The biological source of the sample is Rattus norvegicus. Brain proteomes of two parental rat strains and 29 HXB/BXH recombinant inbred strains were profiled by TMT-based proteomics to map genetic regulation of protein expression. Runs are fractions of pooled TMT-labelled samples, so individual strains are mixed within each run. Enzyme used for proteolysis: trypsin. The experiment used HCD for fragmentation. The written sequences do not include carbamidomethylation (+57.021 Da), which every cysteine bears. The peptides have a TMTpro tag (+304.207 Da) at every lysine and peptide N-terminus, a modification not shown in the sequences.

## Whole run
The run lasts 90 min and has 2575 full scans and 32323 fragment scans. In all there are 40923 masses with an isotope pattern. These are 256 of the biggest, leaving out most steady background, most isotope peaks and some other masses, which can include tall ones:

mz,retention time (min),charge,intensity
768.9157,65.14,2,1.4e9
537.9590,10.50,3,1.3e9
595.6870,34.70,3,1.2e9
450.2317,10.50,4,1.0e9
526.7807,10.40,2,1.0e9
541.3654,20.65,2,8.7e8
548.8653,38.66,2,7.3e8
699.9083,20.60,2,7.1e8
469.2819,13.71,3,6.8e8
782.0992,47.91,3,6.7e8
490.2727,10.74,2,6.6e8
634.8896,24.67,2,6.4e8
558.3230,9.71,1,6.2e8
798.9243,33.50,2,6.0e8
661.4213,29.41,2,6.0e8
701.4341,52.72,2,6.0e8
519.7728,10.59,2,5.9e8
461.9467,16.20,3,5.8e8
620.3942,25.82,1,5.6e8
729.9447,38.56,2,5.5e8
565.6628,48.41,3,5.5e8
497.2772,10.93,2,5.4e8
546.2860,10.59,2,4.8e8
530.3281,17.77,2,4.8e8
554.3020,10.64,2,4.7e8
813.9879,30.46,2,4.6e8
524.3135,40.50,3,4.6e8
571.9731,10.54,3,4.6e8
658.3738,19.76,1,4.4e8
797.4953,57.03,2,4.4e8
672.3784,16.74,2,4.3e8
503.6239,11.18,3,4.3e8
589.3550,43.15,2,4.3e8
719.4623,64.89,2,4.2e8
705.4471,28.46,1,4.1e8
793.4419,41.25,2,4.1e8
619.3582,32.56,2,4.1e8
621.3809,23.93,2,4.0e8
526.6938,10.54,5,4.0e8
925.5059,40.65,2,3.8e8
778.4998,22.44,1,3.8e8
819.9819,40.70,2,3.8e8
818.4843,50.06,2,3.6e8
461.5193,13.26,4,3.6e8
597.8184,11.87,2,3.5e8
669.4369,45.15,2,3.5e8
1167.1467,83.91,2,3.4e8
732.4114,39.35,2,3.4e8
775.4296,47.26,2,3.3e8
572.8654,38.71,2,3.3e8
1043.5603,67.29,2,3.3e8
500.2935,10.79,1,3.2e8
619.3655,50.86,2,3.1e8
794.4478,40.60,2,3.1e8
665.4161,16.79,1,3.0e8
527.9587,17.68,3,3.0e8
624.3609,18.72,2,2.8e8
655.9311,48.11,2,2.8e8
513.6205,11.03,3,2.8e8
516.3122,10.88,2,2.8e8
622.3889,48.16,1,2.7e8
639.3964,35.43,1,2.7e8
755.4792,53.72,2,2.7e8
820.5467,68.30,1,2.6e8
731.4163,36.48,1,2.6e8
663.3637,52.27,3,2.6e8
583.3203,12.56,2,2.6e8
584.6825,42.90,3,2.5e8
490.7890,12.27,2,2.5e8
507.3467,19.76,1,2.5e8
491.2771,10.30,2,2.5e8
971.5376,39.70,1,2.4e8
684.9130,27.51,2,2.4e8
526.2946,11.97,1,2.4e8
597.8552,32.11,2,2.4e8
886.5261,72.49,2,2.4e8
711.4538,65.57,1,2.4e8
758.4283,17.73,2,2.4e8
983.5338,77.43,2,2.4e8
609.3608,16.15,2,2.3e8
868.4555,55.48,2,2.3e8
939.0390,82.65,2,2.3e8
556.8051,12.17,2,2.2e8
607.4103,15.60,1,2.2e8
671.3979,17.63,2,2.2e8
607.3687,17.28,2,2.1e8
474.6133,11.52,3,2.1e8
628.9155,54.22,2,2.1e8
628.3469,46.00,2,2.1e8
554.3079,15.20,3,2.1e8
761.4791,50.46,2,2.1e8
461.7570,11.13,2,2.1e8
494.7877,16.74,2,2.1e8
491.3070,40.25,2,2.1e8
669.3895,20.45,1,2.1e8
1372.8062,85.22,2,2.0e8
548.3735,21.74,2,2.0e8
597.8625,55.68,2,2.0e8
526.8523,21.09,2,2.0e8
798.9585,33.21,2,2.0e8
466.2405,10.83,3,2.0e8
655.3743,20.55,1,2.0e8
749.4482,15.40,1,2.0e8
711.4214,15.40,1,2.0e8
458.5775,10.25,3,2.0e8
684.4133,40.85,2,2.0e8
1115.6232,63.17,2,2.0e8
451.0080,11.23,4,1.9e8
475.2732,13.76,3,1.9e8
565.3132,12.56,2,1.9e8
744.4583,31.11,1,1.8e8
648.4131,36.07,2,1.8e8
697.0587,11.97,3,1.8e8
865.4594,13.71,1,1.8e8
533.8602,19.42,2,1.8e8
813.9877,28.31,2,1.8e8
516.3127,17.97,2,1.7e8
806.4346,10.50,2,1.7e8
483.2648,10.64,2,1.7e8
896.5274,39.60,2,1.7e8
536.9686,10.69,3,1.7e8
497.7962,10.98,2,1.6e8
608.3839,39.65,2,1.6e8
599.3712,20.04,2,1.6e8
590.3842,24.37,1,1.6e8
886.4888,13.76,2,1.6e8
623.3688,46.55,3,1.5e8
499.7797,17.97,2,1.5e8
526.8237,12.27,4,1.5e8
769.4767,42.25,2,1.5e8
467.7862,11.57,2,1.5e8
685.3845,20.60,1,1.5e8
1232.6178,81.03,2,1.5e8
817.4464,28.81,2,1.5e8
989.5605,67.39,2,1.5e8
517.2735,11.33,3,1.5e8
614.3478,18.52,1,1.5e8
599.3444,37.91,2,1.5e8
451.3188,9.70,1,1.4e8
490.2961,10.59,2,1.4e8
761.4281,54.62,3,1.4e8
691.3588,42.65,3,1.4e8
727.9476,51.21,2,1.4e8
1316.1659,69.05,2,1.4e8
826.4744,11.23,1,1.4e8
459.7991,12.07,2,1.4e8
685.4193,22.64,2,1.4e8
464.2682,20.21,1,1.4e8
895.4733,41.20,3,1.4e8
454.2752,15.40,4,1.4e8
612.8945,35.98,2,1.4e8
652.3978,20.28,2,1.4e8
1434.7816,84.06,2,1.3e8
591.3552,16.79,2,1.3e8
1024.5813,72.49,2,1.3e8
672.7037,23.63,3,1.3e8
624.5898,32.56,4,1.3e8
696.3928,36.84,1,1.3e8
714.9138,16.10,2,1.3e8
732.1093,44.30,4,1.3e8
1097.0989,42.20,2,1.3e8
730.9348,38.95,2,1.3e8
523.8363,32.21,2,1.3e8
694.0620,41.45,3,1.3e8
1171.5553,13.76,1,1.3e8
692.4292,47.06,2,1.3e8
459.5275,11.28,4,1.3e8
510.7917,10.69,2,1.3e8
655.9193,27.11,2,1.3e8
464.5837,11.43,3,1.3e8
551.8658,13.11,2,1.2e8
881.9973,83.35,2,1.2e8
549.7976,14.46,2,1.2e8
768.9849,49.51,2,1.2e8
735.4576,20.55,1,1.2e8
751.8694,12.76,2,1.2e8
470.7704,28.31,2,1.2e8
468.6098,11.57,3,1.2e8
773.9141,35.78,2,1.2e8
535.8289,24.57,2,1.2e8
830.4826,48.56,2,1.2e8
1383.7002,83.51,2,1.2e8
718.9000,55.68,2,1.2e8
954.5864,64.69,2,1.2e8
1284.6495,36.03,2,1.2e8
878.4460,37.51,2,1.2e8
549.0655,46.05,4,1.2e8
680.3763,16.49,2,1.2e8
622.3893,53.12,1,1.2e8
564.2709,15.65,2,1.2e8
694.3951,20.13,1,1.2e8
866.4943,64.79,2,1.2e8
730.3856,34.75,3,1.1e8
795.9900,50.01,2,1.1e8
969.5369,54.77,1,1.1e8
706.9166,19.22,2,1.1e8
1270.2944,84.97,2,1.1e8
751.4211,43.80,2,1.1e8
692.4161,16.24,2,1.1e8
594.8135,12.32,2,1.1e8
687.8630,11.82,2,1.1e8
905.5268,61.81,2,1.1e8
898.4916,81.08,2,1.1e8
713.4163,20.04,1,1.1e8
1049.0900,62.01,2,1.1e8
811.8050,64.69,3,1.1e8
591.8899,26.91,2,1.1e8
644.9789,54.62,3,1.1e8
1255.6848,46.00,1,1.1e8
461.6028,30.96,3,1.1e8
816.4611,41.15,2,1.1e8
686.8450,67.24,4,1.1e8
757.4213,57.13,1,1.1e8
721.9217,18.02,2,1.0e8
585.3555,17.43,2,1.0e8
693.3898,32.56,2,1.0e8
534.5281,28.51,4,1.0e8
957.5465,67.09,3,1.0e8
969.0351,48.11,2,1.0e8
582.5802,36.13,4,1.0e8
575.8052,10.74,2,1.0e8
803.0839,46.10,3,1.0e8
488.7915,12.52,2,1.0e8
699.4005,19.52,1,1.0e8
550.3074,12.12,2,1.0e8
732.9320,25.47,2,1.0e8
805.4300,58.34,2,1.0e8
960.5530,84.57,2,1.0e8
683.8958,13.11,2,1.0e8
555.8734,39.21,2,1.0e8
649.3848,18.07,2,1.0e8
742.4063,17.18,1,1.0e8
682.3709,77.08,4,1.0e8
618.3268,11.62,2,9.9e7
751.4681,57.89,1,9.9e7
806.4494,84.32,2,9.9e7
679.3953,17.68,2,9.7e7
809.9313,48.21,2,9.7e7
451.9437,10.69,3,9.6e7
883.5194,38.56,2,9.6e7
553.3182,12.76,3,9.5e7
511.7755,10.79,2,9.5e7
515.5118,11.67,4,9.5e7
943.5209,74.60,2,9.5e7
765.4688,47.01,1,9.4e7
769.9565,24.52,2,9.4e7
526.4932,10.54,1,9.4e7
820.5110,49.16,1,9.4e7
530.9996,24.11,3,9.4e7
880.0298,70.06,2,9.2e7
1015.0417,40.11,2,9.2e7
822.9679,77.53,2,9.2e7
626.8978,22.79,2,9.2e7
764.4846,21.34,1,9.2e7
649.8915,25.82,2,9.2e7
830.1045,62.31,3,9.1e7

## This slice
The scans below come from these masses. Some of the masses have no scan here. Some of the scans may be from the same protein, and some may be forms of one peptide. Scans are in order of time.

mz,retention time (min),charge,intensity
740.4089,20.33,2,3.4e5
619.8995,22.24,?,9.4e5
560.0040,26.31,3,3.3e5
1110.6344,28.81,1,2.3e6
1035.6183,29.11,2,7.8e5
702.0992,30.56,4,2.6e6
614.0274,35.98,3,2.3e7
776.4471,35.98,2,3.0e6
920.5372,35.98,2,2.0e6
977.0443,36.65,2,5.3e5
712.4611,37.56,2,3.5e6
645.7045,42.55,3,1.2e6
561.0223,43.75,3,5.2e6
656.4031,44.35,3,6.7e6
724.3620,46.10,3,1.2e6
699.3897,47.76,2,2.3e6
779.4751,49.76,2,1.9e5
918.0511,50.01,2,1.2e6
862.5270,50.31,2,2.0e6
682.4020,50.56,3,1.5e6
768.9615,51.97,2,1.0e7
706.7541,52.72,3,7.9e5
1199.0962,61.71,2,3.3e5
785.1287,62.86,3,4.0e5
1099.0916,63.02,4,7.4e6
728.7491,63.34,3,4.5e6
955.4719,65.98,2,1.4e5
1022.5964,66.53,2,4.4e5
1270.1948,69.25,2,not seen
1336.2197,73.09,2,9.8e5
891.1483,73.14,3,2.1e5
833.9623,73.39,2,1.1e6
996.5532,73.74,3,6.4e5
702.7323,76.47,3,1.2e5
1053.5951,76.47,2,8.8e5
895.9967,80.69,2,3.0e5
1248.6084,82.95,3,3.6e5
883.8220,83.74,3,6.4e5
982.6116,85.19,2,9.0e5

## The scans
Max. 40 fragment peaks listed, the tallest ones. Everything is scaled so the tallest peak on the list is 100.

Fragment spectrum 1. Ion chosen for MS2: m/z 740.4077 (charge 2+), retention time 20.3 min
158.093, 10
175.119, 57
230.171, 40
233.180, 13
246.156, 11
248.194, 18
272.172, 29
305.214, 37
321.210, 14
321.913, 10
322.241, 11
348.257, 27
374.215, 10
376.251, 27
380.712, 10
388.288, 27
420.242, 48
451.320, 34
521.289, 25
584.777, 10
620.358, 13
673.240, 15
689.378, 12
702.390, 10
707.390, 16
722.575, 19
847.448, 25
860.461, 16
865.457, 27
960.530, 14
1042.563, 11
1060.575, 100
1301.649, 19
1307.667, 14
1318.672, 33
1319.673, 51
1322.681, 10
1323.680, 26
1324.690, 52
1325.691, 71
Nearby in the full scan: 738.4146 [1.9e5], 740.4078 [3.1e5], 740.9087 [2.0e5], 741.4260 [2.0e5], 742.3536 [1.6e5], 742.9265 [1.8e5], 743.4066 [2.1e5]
Marked peaks:
158.09  y1-NH3
175.12  y1
246.16  y2
305.21  intact tag
374.22  y3
420.24  b1
521.29  b2
620.36  b3
689.38  b4-H2O
702.39  y6
707.39  b4
847.45  b6-H2O
860.46  y8
865.46  b6
960.53  b7-H2O
1042.56  y10-H2O
1060.58  y10
Possible identities:
  DTVSASLQQAR (confidence 99%)

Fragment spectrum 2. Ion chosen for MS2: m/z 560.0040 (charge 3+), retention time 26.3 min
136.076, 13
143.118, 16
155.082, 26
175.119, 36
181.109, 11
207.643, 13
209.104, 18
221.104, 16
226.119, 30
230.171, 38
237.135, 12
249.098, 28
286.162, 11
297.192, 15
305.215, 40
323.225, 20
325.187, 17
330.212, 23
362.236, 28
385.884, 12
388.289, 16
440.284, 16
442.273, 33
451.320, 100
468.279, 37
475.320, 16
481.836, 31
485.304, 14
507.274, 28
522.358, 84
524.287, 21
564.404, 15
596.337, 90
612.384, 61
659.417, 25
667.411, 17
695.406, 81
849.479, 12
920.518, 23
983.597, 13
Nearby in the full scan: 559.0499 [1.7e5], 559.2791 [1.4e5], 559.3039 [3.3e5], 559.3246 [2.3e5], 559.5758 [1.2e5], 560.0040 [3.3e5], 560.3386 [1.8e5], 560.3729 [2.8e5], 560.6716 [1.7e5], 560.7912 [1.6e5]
Marked peaks:
136.08  imm(Y)
155.08  int PG
181.11  int HA-CO
209.10  int HA
226.12  int PGA
237.14  int VH
305.22  intact tag
325.19  int QVP
330.21  y3++
440.28  a1
451.32  y1
468.28  b1
522.36  y2
596.34  b2
659.42  y3
667.41  a3
695.41  b3
849.48  b5
920.52  b6
983.60  y7
Possible identities:
  YQVPGAVHAK (confidence 99%)

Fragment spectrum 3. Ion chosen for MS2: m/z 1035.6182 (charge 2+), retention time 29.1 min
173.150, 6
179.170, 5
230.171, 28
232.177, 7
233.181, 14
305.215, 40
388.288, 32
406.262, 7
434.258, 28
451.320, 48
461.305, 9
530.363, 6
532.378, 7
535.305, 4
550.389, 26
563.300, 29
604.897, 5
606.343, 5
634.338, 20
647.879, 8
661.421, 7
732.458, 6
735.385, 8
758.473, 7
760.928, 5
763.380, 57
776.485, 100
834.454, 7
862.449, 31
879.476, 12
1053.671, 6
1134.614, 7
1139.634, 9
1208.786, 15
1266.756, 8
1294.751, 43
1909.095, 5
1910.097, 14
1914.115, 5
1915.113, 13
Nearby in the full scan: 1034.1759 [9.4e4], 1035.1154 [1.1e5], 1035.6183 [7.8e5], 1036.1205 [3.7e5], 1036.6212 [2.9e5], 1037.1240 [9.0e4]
Marked peaks:
305.22  intact tag
406.26  a1
434.26  b1
451.32  y1
530.36  int KP
532.38  y2-H2O
535.31  a2
550.39  y2
563.30  b2
604.90  y5++
606.34  a3
634.34  b3
647.88  b6++
661.42  y3-H2O
732.46  int AEVK
735.39  a4
758.47  y4-H2O
760.93  b8++
763.38  b4
776.49  y4
834.45  a5
862.45  b5
1208.79  y5
1266.76  a6
1294.75  b6
Possible identities:
  EEAEVKPEVK (confidence 99%)

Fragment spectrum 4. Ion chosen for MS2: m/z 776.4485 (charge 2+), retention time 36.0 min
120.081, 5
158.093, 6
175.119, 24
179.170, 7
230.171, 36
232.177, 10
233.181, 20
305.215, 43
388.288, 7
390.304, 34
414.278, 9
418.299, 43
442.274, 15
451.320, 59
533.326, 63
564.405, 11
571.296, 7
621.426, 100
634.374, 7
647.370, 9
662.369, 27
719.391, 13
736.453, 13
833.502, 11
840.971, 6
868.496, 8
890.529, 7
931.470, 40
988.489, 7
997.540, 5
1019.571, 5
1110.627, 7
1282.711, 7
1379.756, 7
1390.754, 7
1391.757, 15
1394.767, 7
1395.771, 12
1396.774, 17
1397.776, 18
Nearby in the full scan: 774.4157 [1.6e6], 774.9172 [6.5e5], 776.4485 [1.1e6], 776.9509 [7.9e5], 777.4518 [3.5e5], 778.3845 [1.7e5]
Marked peaks:
158.09  y1-NH3
175.12  y1
305.22  intact tag
414.28  a1
442.27  b1
571.30  y6
868.50  y9
997.54  y10
1110.63  y11
Possible identities:
  HIEALLGGPQGR (confidence 90%)

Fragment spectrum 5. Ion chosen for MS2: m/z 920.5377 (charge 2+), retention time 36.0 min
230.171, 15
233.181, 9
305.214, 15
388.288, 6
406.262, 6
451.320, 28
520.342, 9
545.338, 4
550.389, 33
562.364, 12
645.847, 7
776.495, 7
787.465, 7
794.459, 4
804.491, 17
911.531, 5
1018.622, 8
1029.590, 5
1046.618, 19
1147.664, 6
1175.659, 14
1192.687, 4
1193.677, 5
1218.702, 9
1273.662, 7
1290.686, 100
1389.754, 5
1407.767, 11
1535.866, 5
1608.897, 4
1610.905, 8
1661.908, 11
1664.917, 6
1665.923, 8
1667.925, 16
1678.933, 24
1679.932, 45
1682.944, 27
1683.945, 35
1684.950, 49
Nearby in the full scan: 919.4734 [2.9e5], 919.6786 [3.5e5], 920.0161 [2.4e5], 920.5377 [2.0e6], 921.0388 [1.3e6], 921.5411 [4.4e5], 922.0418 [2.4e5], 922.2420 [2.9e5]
Marked peaks:
305.21  intact tag
406.26  b1
451.32  y1
545.34  b2-NH3
550.39  y2
562.36  b2
645.85  b8++
776.50  a4
787.47  b4-NH3
794.46  y4
804.49  b4
911.53  prec-H2O++
1018.62  a6
1029.59  b6-NH3
1046.62  b6
1147.66  a7
1175.66  b7
1273.66  b8-NH3
1290.69  b8
1389.75  b9
Possible identities:
  TRLELEEDVK (confidence 99%)

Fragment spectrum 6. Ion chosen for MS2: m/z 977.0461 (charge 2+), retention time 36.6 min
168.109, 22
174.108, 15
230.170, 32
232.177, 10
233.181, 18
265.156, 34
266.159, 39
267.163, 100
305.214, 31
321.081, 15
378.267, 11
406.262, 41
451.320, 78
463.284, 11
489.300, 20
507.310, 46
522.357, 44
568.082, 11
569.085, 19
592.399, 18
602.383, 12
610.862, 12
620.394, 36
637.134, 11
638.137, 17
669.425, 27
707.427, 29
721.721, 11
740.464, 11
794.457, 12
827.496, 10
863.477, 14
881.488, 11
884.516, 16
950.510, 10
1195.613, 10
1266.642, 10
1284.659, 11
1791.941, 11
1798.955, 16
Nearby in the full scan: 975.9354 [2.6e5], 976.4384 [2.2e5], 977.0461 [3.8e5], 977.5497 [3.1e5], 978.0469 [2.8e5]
Marked peaks:
305.21  intact tag
378.27  a1
406.26  b1
451.32  y1
489.30  b2-H2O
507.31  b2
522.36  y2
592.40  a3
602.38  b3-H2O
620.39  b3
669.43  y3
707.43  b4
740.46  y4
794.46  b5
827.50  y5
863.48  b6-H2O
881.49  b6
884.52  y6
950.51  b7-H2O
1195.61  b10-H2O
1266.64  b11-H2O
1284.66  b11
Possible identities:
  TTLSSSSTGSAFAK (confidence 99%)

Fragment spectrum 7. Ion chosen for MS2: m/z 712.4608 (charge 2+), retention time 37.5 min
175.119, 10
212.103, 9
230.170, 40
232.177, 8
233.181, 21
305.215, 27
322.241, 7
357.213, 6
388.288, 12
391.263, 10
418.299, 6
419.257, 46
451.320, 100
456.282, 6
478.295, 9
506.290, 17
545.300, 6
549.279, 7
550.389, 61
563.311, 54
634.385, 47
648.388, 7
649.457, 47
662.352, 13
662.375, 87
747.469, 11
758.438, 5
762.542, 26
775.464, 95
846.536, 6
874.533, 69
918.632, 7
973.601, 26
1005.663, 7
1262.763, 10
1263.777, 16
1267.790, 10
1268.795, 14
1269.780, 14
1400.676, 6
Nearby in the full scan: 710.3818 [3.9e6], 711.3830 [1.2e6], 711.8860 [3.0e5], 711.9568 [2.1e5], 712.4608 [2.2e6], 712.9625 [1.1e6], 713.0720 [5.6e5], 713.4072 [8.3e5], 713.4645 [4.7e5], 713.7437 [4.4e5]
Marked peaks:
305.22  intact tag
357.21  int SGVI
391.26  a1
419.26  b1
451.32  y1
478.30  a2
506.29  b2
545.30  b3-H2O
550.39  y2
563.31  b3
634.39  a4
649.46  y3
662.38  b4
747.47  a5
758.44  b5-NH3
762.54  y4
775.46  b5
846.54  a6
874.53  b6
918.63  y6
973.60  b7
1005.66  y7
Possible identities:
  NSGVIVVK (confidence 99%)

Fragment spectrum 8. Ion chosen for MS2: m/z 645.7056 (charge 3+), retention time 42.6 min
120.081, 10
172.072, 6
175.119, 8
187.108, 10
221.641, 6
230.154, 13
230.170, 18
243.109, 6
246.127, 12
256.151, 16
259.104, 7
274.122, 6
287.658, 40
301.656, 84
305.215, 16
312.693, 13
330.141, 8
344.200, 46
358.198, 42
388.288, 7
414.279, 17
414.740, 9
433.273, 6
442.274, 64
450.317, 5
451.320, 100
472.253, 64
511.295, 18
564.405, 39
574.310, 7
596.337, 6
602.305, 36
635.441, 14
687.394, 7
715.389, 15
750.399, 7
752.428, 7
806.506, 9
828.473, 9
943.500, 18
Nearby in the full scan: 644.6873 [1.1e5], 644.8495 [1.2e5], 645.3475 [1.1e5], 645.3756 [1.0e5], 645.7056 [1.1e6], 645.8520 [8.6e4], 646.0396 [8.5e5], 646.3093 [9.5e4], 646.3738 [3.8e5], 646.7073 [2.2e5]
Marked peaks:
172.07  int GN
187.11  int VS
221.64  b1++
243.11  int GNA
246.13  int CI-CO
259.10  int SGN
274.12  int CI
301.66  b2++
305.22  intact tag
330.14  int SGNA
358.20  b3++
414.28  a1
414.74  b4++
442.27  b1
451.32  y1
472.25  b5++
564.41  y2
574.31  a2
602.31  b2
635.44  y3
687.39  a3
715.39  b3
806.51  y5
828.47  b4
943.50  b5
Possible identities:
  HCILDVSGNAIK (confidence 99%)

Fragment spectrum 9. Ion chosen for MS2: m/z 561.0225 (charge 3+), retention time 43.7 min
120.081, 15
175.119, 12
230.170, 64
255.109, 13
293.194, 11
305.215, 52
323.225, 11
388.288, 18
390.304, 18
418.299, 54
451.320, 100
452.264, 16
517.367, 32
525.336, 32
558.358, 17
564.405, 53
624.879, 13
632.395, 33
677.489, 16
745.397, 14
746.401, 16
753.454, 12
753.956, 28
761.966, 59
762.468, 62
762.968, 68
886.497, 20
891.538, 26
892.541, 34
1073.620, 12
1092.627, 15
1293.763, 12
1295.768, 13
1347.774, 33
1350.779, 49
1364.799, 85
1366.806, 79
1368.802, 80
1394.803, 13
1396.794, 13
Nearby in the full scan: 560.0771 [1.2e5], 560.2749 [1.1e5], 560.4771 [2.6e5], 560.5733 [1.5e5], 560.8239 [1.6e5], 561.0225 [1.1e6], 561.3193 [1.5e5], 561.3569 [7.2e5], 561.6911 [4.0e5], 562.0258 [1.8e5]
Marked peaks:
305.22  intact tag
390.30  a1
418.30  b1
451.32  y1
452.26  b5++
517.37  b2
525.34  y6++
564.41  y2
632.40  b3
677.49  y3
886.50  b5-NH3
Possible identities:
  LVDRDTLLK (confidence 99%)

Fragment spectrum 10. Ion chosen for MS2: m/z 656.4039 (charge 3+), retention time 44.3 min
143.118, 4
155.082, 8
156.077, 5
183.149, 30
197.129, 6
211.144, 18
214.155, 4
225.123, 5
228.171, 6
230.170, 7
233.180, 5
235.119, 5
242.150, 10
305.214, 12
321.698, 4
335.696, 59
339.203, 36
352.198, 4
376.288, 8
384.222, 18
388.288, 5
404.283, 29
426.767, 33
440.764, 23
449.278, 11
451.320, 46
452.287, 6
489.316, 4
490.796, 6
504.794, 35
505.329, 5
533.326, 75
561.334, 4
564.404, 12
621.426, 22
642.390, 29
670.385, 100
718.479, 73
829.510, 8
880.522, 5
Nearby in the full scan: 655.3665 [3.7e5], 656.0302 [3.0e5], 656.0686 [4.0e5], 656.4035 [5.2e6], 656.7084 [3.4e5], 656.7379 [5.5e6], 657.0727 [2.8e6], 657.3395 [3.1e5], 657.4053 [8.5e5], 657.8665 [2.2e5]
Marked peaks:
155.08  int PG
183.15  int PL-CO
211.14  int PL
214.16  int LQ-CO
235.12  int HP
242.15  int LQ
305.21  intact tag
335.70  b3++
339.20  int PLQ
376.29  a1
384.22  b4++
404.28  b1
440.76  b5++
451.32  y1
452.29  int PLQL
504.79  b6++
505.33  a2
533.33  b2
561.33  b7++
564.40  y2
621.43  y3
642.39  a3
670.39  b3
718.48  y4
829.51  y5-NH3
880.52  b5
Possible identities:
  VEHPLQLQPGLK (confidence 99%)

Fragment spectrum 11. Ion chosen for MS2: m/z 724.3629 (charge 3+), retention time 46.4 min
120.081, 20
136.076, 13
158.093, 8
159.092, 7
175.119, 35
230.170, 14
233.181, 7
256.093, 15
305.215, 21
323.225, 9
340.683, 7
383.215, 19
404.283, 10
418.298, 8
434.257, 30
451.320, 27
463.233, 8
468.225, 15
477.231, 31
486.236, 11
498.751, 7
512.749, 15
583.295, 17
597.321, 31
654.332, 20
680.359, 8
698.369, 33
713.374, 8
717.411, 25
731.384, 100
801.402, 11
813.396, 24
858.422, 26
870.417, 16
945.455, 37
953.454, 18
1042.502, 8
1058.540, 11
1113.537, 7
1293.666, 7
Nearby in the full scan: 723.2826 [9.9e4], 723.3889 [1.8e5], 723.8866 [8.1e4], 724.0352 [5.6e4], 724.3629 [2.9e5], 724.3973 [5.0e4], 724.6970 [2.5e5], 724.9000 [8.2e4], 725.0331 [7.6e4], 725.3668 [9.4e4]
Marked peaks:
120.08  imm(F)
136.08  imm(Y)
158.09  y1-NH3
175.12  y1
305.22  intact tag
383.22  y3
434.26  b1
583.30  y5
597.32  b2
654.33  y6
680.36  b3-H2O
698.37  b3
801.40  y7
813.40  b4
858.42  y8
870.42  b5
945.46  y9
953.45  b6-H2O
1042.50  b7
1058.54  y10
1113.54  b8
Possible identities:
  EYTDGTAALSGFAAEAHR (confidence 99%)

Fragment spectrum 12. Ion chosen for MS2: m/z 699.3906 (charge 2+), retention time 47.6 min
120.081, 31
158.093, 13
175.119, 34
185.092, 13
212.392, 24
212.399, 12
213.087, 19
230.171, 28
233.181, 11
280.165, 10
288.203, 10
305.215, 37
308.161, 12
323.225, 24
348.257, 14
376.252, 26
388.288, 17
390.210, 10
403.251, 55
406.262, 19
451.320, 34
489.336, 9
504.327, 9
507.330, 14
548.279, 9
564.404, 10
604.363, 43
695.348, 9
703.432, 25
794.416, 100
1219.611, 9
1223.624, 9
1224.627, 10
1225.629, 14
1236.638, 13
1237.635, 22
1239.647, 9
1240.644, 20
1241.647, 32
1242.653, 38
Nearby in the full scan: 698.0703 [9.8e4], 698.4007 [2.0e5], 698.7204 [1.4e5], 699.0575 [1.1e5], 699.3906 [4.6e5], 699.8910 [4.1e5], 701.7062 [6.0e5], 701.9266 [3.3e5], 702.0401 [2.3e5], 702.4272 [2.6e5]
Marked peaks:
120.08  imm(F)
158.09  y1-NH3
175.12  y1
305.22  intact tag
348.26  a1
376.25  b1
390.21  y4
489.34  b2
548.28  y6
604.36  b3
695.35  y7
703.43  b4
794.42  y8
Possible identities:
  ALDVFGTGASR (confidence 99%)

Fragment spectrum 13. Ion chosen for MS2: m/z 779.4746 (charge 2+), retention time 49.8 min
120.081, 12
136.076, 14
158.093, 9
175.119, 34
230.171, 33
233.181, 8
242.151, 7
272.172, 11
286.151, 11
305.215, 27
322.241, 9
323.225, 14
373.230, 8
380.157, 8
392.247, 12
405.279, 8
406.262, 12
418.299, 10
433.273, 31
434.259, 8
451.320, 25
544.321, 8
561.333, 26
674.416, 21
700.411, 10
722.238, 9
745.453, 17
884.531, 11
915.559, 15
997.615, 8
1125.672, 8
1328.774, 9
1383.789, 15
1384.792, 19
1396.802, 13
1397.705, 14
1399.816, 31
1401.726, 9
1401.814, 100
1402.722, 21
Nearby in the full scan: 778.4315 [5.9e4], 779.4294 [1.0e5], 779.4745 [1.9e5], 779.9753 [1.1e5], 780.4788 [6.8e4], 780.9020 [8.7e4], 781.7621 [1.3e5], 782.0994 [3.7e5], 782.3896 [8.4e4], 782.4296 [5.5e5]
Marked peaks:
158.09  y1-NH3
175.12  y1
242.15  int ALG
286.15  y2-NH3
305.22  intact tag
405.28  a1
433.27  b1
434.26  y8-NH3++
544.32  y4
561.33  b2
674.42  b3
700.41  y6
745.45  b4
884.53  y8
915.56  b6
997.62  y9
1125.67  y10
Possible identities:
  QQLALGVLQQR (confidence 99%)

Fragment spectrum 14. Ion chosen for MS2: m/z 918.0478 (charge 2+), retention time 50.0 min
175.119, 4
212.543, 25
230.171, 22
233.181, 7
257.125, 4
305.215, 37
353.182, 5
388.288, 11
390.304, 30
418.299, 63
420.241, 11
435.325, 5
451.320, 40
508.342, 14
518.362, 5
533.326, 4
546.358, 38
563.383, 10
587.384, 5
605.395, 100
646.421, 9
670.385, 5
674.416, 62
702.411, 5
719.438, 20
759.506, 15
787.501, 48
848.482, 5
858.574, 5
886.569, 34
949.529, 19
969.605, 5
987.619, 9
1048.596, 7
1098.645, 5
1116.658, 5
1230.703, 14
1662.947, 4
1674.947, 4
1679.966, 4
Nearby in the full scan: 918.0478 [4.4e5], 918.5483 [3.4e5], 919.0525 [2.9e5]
Marked peaks:
257.13  int QQ
305.22  intact tag
390.30  a1
418.30  b1
451.32  y1
508.34  y2
518.36  a2
546.36  b2
587.38  y3-H2O
605.40  y3
646.42  a3
674.42  b3
702.41  y4-NH3
719.44  y4
759.51  a4
787.50  b4
848.48  y5
858.57  a5
886.57  b5
949.53  y6
969.61  b6-H2O
987.62  b6
1048.60  y7
1098.65  b7-H2O
1116.66  b7
1230.70  b8
Possible identities:
  LQQLVTENPGK (confidence 99%)

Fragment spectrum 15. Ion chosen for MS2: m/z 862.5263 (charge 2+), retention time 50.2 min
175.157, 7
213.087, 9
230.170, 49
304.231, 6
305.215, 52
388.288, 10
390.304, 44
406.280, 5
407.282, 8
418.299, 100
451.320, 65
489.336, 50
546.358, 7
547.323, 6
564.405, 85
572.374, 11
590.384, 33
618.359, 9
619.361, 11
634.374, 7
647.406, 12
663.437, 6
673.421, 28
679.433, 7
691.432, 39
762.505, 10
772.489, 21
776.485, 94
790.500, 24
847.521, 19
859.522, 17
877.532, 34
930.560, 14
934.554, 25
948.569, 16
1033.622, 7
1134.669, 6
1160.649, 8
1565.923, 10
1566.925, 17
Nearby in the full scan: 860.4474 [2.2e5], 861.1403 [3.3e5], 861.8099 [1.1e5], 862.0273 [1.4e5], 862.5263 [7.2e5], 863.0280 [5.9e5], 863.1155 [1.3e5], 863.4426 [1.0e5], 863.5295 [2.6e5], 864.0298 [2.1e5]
Marked peaks:
213.09  int PD
305.22  intact tag
390.30  a1
418.30  b1
451.32  y1
489.34  b2
564.41  y2
572.37  b3-H2O
590.38  b3
618.36  y9++
663.44  a4
673.42  b4-H2O
679.43  y3
691.43  b4
762.51  a5
772.49  b5-H2O
776.49  y4
790.50  b5
847.52  y5
859.52  b6-H2O
877.53  b6
930.56  b7-H2O
934.55  y6
948.57  b7
1033.62  y7
1134.67  y8
1160.65  b9
Possible identities:
  LATTVSAPDLK (confidence 99%)

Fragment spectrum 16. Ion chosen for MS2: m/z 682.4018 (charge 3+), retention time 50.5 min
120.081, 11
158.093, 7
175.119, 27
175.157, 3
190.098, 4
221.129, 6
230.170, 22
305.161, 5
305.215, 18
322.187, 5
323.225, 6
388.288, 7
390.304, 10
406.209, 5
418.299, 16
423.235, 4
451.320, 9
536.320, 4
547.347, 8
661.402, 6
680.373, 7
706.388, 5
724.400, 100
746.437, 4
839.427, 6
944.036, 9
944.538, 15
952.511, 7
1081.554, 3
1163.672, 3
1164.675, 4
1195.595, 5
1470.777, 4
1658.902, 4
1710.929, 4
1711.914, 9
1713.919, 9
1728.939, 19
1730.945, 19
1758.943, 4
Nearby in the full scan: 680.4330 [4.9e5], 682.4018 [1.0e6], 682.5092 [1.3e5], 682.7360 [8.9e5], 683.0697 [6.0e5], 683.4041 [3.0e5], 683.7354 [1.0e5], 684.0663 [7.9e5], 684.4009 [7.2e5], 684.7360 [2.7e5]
Marked peaks:
120.08  imm(F)
158.09  y1-NH3
175.12  y1
305.16  y2-NH3
305.22  intact tag
322.19  y2
390.30  a1
406.21  y3-NH3
418.30  b1
423.24  y3
536.32  y4
547.35  b4++
661.40  b6++
706.39  y6-H2O
724.40  y6
746.44  b8-H2O++
839.43  y7
952.51  y8
1081.55  y9
1195.60  y10
Possible identities:
  IKNEIDSTLTFR (confidence 99%)

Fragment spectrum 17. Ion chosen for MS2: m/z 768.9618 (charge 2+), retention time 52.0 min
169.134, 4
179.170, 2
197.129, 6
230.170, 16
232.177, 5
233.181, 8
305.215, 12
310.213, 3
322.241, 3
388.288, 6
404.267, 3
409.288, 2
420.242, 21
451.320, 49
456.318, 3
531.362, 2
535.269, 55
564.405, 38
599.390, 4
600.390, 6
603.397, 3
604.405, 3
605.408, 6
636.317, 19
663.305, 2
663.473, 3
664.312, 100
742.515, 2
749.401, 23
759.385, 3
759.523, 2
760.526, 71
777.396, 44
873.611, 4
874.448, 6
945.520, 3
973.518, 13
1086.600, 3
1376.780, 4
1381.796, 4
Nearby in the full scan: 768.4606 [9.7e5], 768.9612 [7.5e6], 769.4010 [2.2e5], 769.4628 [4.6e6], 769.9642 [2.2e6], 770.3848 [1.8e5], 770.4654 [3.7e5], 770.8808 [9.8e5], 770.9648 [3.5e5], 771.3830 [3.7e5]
Marked peaks:
169.13  int PV-CO
197.13  int PV
305.22  intact tag
310.21  int IPV
420.24  b1
451.32  y1
535.27  b2
564.41  y2
636.32  a3
663.47  y3
664.31  b3
742.52  y4-H2O
749.40  a4
759.39  b4-H2O
760.53  y4
777.40  b4
873.61  y5
874.45  b5
945.52  a6
973.52  b6
1086.60  b7
Possible identities:
  DDEIPVLK (confidence 99%)

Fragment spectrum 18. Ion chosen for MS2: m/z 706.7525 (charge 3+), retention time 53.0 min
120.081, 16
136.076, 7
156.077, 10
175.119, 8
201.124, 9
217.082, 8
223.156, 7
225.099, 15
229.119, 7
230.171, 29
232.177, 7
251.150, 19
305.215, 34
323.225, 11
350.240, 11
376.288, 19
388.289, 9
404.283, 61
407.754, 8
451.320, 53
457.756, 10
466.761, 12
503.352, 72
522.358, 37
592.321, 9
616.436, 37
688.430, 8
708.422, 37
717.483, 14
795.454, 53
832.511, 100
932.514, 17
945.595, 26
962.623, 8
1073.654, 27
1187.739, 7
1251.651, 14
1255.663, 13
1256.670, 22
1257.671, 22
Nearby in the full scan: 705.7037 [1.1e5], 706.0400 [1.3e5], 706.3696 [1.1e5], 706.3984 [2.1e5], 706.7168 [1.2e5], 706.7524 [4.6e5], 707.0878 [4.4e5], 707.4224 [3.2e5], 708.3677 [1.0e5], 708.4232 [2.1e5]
Marked peaks:
201.12  int DL-CO
217.08  int TD
223.16  int LH-CO
225.10  int HS
229.12  int DL
251.15  int LH
305.22  intact tag
376.29  a1
404.28  b1
451.32  y1
457.76  y6-H2O++
466.76  y6++
503.35  b2
522.36  y2
616.44  b3
708.42  y4
717.48  b4
795.45  y5
832.51  b5
932.51  y6
945.60  b6
1073.65  b7
Possible identities:
  VVLTDLQLHSGEAK (confidence 99%)

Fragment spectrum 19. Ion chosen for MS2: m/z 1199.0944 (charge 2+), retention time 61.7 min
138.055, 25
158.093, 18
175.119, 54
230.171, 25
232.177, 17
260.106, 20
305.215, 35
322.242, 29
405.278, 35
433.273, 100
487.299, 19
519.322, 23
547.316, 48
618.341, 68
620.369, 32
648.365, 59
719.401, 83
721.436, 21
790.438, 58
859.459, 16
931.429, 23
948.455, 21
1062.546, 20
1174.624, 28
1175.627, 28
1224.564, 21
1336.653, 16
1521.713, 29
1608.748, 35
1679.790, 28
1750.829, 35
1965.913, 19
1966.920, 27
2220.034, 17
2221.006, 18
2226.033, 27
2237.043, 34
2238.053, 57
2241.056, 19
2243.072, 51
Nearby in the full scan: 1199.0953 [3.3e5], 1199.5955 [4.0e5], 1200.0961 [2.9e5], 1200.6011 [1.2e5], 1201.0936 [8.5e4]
Marked peaks:
158.09  y1-NH3
175.12  y1
260.11  int MQ
305.22  intact tag
405.28  a1
433.27  b1
487.30  y4
519.32  a2
547.32  b2
618.34  y5
620.37  a3
648.37  b3
719.40  b4
790.44  b5
859.46  b6-H2O
931.43  y8-NH3
948.46  y8
1174.62  y10
1175.63  y10 isotope
1336.65  b10
Possible identities:
  QNTAASGCELLNSEMQALR (confidence 99%)

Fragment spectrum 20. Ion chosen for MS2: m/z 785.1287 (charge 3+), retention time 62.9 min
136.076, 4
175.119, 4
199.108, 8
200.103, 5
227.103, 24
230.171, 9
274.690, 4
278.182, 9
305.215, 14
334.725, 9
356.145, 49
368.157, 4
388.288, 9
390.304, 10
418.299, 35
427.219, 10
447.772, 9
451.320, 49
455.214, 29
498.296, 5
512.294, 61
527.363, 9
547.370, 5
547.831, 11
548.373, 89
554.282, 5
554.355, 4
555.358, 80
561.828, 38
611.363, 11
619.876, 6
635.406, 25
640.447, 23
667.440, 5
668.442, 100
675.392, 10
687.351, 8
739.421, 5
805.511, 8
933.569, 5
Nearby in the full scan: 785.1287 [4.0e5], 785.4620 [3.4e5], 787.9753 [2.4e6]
Marked peaks: no ion series assigned
Possible identities: unknown

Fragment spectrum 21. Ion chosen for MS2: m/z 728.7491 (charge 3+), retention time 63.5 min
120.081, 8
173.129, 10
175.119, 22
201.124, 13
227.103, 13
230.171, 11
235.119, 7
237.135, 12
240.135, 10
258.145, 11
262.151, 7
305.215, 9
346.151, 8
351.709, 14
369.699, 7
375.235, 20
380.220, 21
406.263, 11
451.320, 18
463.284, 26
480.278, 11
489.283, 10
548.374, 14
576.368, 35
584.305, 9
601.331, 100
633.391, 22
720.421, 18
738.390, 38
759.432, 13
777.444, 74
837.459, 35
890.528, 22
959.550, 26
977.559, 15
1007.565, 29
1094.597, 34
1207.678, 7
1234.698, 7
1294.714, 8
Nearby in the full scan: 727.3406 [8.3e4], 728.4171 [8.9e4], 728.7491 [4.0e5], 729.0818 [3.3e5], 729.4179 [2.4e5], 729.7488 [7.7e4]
Marked peaks:
173.13  int LS-CO
175.12  y1
201.12  int LS
227.10  int PE
235.12  int HP
237.14  int VH
240.14  int IGS-H2O
258.15  int IGS
262.15  y2
305.22  intact tag
369.70  y6++
375.24  y3
406.26  b1
463.28  b2
548.37  a3
576.37  b3
584.31  y5-NH3
601.33  y5
633.39  b4
720.42  b5
738.39  y6
759.43  b6-H2O
777.44  b6
837.46  y7
890.53  b7
959.55  b8-H2O
977.56  b8
1007.57  y9
1094.60  y10
1207.68  y11
1234.70  b11
1294.71  y12
Possible identities:
  TGIGSGLSLSGIVHPELSR (confidence 99%)

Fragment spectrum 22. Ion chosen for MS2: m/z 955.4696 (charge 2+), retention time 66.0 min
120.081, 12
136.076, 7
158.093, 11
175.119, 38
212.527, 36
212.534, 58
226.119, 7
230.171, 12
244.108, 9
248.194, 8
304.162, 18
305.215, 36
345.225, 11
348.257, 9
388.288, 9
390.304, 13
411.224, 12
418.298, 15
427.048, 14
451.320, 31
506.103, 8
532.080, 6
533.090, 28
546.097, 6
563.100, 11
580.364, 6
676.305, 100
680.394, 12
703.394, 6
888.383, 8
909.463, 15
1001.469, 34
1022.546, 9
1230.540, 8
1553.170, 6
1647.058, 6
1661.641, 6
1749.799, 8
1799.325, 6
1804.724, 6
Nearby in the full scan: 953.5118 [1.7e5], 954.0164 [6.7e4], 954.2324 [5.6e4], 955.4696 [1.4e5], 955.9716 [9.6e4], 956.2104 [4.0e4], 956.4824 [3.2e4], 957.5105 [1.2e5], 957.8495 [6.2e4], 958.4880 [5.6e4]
Marked peaks:
120.08  imm(F)
158.09  y1-NH3
175.12  y1
244.11  int GW
304.16  y2
305.22  intact tag
390.30  a1
418.30  b1
676.31  y5
680.39  b3
888.38  y7
909.46  b5
1001.47  y8
1022.55  b6
1230.54  y10
Possible identities:
  LFDNDLPDGWEER (confidence 99%)

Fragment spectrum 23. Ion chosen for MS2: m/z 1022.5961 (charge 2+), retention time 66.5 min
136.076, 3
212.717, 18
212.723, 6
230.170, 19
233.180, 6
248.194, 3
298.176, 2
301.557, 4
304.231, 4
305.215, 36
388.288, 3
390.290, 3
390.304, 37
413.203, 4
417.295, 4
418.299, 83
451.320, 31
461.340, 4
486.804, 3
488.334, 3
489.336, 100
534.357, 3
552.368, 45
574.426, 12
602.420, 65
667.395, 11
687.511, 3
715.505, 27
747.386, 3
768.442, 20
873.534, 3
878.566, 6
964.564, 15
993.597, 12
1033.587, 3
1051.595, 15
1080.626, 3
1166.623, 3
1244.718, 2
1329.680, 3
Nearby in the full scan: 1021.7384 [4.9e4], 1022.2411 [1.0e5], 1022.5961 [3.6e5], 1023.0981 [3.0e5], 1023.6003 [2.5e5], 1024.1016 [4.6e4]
Marked peaks:
136.08  imm(Y)
298.18  int PVT
305.22  intact tag
390.30  a1
413.20  int PVTD
418.30  b1
451.32  y1
461.34  a2
489.34  b2
534.36  y2-H2O
552.37  y2
574.43  a3
602.42  b3
667.40  y3
687.51  a4
715.51  b4
768.44  y4
878.57  b5
964.56  y6
993.60  b6
1033.59  y7-H2O
1051.60  y7
1080.63  b7
1166.62  y8
1329.68  y9
Possible identities:
  IAIIYDSPVTDTK (confidence 99%)

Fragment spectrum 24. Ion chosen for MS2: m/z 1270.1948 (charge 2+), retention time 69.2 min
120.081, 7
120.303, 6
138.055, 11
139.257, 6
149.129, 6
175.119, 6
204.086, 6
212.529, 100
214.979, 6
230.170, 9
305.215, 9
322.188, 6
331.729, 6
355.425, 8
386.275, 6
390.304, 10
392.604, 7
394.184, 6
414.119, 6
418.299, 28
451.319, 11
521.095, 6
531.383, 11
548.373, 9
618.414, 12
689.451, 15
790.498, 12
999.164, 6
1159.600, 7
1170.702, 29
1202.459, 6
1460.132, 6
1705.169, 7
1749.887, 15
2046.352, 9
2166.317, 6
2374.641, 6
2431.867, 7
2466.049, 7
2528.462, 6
Marked peaks:
120.08  imm(F)
175.12  y1
305.22  intact tag
322.19  y2
390.30  a1
418.30  b1
531.38  b2
618.41  b3
689.45  b4
790.50  b5
1159.60  y10
1749.89  y16
Possible identities:
  LLSATPPPGQNPTSNVPLEFR (confidence 90%)

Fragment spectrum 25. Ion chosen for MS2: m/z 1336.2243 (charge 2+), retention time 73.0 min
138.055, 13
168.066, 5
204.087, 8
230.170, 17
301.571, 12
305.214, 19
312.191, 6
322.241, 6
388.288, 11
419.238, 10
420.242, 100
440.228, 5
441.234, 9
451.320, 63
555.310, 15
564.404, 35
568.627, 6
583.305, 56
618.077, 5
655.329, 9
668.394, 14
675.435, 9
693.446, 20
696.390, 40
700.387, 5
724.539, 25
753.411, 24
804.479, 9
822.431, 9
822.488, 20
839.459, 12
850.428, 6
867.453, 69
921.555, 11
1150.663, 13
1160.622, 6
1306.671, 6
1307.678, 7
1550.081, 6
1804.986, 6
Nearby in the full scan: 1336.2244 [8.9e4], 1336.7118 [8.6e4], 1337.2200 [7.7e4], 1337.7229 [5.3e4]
Marked peaks:
305.21  intact tag
312.19  int PTL
420.24  b1
441.23  int PTLE
451.32  y1
555.31  a2
564.40  y2
583.31  b2
655.33  int PTLEVD
668.39  a3
675.44  y3-H2O
693.45  y3
696.39  b3
753.41  b4
804.48  y4-H2O
822.49  y4
839.46  a5
850.43  b5-NH3
867.45  b5
921.56  y5
1150.66  y7
1160.62  b8-H2O
1307.68  b9
1804.99  y13
Possible identities:
  DYLGNPTLEVDTQVEELK (confidence 99%)

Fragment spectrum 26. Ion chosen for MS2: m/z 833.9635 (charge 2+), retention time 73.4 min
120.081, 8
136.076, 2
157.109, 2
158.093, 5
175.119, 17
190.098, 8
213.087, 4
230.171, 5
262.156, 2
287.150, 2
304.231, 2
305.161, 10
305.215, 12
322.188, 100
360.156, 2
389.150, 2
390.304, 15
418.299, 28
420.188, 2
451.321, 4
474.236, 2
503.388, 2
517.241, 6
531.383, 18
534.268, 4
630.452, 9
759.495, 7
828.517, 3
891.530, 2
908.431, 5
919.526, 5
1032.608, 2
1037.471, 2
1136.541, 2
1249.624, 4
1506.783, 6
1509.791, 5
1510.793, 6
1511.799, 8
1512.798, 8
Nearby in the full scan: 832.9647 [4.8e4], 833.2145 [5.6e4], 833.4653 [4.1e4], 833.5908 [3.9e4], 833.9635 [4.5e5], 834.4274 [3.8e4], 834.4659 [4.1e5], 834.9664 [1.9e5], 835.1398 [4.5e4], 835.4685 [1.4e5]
Marked peaks:
120.08  imm(F)
157.11  y1-H2O
158.09  y1-NH3
175.12  y1
213.09  int PD
305.16  y2-NH3
305.22  intact tag
322.19  y2
360.16  int PDF
389.15  int VEC
390.30  a1
418.30  b1
420.19  y3-NH3
503.39  a2
517.24  y4-NH3
531.38  b2
534.27  y4
630.45  b3
759.50  b4
891.53  a5
908.43  y7
919.53  b5
1032.61  b6
1037.47  y8
1136.54  y9
1249.62  y10
Possible identities:
  ILVECLTPDFR (confidence 99%)

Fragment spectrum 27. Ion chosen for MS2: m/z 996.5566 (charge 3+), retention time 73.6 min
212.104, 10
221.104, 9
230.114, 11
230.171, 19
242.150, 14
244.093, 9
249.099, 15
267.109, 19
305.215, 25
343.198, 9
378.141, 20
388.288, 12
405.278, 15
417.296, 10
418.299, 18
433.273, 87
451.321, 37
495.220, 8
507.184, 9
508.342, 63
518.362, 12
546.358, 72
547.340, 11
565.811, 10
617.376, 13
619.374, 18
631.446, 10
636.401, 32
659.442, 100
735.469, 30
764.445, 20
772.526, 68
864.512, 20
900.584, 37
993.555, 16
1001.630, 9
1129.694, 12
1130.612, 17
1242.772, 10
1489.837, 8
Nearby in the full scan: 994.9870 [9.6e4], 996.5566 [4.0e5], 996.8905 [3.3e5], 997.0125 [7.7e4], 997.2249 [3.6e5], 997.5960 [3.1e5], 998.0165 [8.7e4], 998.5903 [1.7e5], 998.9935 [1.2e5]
Marked peaks:
212.10  int QT-H2O
230.11  int QT
242.15  int LQ
244.09  int DQ
249.10  int HE-H2O
267.11  int HE
305.22  intact tag
343.20  int LQT
405.28  a1
433.27  b1
451.32  y1
495.22  int HEEV
508.34  y2
518.36  a2
546.36  b2
565.81  y7++
619.37  y3-NH3
631.45  a3
636.40  y3
659.44  b3
735.47  y4
772.53  b4
864.51  y5
900.58  b5
993.56  y6
1001.63  b6
1129.69  b7
1130.61  y7
1242.77  b8
Possible identities:
  QLLLQTQLMDQLQHEEVQGK (confidence 99%)

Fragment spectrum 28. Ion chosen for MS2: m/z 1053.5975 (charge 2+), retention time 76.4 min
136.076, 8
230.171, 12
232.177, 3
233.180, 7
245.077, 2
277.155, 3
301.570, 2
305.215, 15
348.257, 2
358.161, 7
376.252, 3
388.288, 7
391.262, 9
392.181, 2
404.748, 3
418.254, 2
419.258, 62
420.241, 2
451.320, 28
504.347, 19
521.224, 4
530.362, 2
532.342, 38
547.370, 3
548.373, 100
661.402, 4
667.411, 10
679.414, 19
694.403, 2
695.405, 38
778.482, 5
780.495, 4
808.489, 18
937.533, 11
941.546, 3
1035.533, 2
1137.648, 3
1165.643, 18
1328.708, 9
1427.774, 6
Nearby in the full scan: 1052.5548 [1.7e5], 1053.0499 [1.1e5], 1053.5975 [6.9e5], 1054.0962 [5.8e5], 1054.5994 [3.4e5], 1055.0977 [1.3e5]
Marked peaks:
136.08  imm(Y)
245.08  int ED
277.16  int IY
305.22  intact tag
358.16  int LED
391.26  a1
392.18  int DIY
419.26  b1
451.32  y1
504.35  a2
521.22  int YLED
530.36  y2-H2O
532.34  b2
548.37  y2
661.40  y3-H2O
667.41  a3
679.41  y3
695.41  b3
778.48  y4
780.50  a4
808.49  b4
937.53  b5
941.55  y5
1035.53  b6-NH3
1137.65  a7
1165.64  b7
1328.71  b8
1427.77  b9
Possible identities:
  NIYLEDIYVMPK (confidence 99%)

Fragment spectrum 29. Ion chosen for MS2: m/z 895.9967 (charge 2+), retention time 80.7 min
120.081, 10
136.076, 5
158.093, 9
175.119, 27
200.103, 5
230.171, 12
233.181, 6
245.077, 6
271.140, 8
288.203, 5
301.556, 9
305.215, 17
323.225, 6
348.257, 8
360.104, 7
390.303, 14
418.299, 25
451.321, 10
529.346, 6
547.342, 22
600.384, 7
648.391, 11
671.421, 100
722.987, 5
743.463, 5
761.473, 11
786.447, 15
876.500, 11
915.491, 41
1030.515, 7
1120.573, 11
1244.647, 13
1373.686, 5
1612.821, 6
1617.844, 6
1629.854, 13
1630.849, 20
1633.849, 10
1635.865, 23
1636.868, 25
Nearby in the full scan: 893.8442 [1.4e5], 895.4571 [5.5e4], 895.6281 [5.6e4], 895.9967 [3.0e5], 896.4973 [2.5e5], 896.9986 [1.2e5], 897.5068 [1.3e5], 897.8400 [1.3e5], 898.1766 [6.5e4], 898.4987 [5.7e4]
Marked peaks:
158.09  y1-NH3
175.12  y1
200.10  int AQ
245.08  int DE
271.14  int AAQ
288.20  y2
305.22  intact tag
360.10  int DED
390.30  a1
418.30  b1
529.35  y4
547.34  b2
600.38  y5
648.39  b3
671.42  y6
743.46  b4-H2O
761.47  b4
786.45  y7
876.50  b5
915.49  y8
1030.52  y9
1120.57  b7
1244.65  y11
1373.69  y12
Possible identities:
  LETLDEDAAQLLR (confidence 99%)

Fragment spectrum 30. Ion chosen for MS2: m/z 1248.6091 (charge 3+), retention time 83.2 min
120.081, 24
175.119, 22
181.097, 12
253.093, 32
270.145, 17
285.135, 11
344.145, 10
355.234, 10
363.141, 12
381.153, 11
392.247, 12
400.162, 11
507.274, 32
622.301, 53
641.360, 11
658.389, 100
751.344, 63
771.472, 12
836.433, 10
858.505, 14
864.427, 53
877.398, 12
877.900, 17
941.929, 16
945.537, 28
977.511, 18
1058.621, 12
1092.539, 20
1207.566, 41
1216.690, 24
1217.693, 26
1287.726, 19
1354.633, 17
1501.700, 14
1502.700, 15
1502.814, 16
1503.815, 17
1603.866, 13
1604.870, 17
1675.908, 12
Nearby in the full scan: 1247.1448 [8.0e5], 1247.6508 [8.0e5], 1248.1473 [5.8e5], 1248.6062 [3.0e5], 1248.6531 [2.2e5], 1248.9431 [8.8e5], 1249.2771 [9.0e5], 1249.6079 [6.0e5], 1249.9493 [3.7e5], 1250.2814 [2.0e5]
Marked peaks:
120.08  imm(F)
175.12  y1
253.09  int HD
270.15  int PTA
285.14  int FH
344.15  int LDD
381.15  int HDQ
392.25  b1
400.16  int FHD
507.27  b2
622.30  b3
641.36  y6-NH3
658.39  y6
751.34  b4
771.47  y7
836.43  a5
858.51  y8
864.43  b5
877.40  b12++
877.90  b12++ isotope
945.54  y9
977.51  b6
1058.62  y10
1092.54  b7
1207.57  b8
1216.69  y12
1217.69  y12 isotope
1287.73  y13
1354.63  b9
1501.70  b10
1502.70  b10 isotope
1502.81  y15
1503.82  y15 isotope
1603.87  y16
1604.87  y16 isotope
Possible identities:
  SDDELLDDFFHDQSTATSQAGTLSSIPTALTR (confidence 99%)

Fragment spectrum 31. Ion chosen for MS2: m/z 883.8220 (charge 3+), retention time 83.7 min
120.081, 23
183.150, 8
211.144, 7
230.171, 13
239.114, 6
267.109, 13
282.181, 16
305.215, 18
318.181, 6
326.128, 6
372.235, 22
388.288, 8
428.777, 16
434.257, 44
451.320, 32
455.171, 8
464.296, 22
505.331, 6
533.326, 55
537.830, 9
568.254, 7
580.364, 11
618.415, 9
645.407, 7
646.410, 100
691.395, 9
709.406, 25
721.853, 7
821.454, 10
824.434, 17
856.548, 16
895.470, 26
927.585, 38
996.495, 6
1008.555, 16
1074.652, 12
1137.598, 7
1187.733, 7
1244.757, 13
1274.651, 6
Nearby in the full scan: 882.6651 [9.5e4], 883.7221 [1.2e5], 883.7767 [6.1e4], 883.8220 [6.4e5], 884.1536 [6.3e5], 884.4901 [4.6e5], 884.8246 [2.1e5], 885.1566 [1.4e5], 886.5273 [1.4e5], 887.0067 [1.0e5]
Marked peaks:
120.08  imm(F)
183.15  int LP-CO
211.14  int LP
239.11  int HE-CO
267.11  int HE
282.18  int PLA
305.22  intact tag
318.18  int FLG
326.13  int GMH
434.26  b1
451.32  y1
455.17  int GMHE
505.33  a2
533.33  b2
580.36  y2
618.42  a3
646.41  b3
691.40  y3-H2O
709.41  y3
821.45  b12++
824.43  y4
856.55  b5
895.47  y5
927.59  b6
1008.56  y6
1074.65  b7
1137.60  y7
1187.73  b8
1244.76  b9
1274.65  y8
Possible identities:
  EVLPLAFLGMHEIADEEK (confidence 99%)

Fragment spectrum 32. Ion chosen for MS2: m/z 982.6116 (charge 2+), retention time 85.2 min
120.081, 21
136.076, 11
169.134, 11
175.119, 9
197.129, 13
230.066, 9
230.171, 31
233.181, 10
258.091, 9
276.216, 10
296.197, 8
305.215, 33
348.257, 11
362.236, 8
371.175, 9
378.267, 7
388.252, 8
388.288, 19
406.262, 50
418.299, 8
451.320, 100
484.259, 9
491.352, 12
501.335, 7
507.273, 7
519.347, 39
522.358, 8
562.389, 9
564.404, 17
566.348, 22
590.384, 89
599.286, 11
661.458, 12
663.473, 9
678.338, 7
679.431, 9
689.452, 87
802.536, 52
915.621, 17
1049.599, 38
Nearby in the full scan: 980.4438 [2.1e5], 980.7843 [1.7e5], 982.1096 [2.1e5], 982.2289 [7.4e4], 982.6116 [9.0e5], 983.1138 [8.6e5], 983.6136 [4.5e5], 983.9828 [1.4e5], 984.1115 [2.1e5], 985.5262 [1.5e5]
Marked peaks:
258.09  int PC
305.22  intact tag
371.18  int LPC
378.27  a1
406.26  b1
451.32  y1
484.26  int LLPC
491.35  a2
501.34  b2-H2O
519.35  b2
562.39  a3
566.35  y2
590.38  b3
599.29  int PCLLD
661.46  a4
679.43  y3
689.45  b4
802.54  b5
915.62  b6
1049.60  y6
Possible identities:
  TIAVLLPCLLDK (confidence 99%)

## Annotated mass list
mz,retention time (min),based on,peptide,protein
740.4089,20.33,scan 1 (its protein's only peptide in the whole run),DTVSASLQQAR,Mon1a (rests on one peptide)
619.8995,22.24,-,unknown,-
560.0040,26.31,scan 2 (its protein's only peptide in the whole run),YQVPGAVHAK,Pld1 (rests on one peptide)
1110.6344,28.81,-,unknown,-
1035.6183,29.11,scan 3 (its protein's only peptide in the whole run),EEAEVKPEVK,Eif3j (rests on one peptide)
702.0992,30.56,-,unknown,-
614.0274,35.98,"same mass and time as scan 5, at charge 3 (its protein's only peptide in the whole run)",TRLELEEDVK,Itm2c (rests on one peptide)
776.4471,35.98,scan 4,HIEALLGGPQGR,Cars1
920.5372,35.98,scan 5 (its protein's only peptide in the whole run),TRLELEEDVK,Itm2c (rests on one peptide)
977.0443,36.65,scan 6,TTLSSSSTGSAFAK,Mavs
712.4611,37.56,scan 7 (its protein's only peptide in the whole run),NSGVIVVK,Cpne3 (rests on one peptide)
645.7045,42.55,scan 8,HCILDVSGNAIK,Dlg2 (or a close relative)
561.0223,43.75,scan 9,LVDRDTLLK,Cars1
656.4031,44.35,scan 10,VEHPLQLQPGLK,Syne1
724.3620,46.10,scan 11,EYTDGTAALSGFAAEAHR,Syne1
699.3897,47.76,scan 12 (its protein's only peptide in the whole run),ALDVFGTGASR,Tmem135 (rests on one peptide)
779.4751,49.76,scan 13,QQLALGVLQQR,Syne1
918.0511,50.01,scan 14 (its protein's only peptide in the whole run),LQQLVTENPGK,Mb21d2 (rests on one peptide)
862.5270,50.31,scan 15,LATTVSAPDLK,Map4
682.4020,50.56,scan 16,IKNEIDSTLTFR,Sdhb
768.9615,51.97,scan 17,DDEIPVLK,Eif5b
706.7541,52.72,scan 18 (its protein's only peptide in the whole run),VVLTDLQLHSGEAK,Wdcp (rests on one peptide)
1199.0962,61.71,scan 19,QNTAASGCELLNSEMQALR,Syne1
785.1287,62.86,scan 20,unknown,-
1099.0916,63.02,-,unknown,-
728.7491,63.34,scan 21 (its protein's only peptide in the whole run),TGIGSGLSLSGIVHPELSR,Acadvl (rests on one peptide)
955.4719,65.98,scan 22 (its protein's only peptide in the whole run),LFDNDLPDGWEER,Smurf2 (rests on one peptide)
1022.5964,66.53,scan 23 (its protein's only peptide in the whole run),IAIIYDSPVTDTK,Acss3 (rests on one peptide)
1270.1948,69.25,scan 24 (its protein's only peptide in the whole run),LLSATPPPGQNPTSNVPLEFR,Ngp (rests on one peptide)
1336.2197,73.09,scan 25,DYLGNPTLEVDTQVEELK,Syne1
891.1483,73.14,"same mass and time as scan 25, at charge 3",DYLGNPTLEVDTQVEELK,Syne1
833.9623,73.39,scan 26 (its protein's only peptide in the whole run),ILVECLTPDFR,Lias (rests on one peptide)
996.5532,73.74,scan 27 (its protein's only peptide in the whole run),QLLLQTQLMDQLQHEEVQGK,Golga2 (rests on one peptide)
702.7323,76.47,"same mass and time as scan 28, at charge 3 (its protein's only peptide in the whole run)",NIYLEDIYVMPK,Sat2 (rests on one peptide)
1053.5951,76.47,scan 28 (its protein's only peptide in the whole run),NIYLEDIYVMPK,Sat2 (rests on one peptide)
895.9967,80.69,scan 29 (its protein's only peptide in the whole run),LETLDEDAAQLLR,Chst12 (rests on one peptide)
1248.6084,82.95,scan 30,SDDELLDDFFHDQSTATSQAGTLSSIPTALTR,Huwe1
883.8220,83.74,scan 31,EVLPLAFLGMHEIADEEK,Ecpas
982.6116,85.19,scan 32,TIAVLLPCLLDK,Ecpas

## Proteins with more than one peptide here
- Scans 4 and 9: 2 peptides of Cysteine--tRNA ligase, cytoplasmic (Cars1, A6HYC6). These scans cover residues 72-83 and 724-732 of its 831 residues.
- Scans 10, 11, 13, 19 and 25: 5 peptides of Spectrin repeat containing nuclear envelope protein 1 (Syne1, A0ABK0LEP2). These scans cover residues 702-719, 2744-2755, 2897-2915, 5252-5262 and 5332-5349 of its 8820 residues.
- Scans 31 and 32: 2 peptides of Ecm29 proteasome adaptor and scaffold (Ecpas, A0A8I6A123). These scans cover residues 1289-1300 and 1519-1536 of its 1884 residues.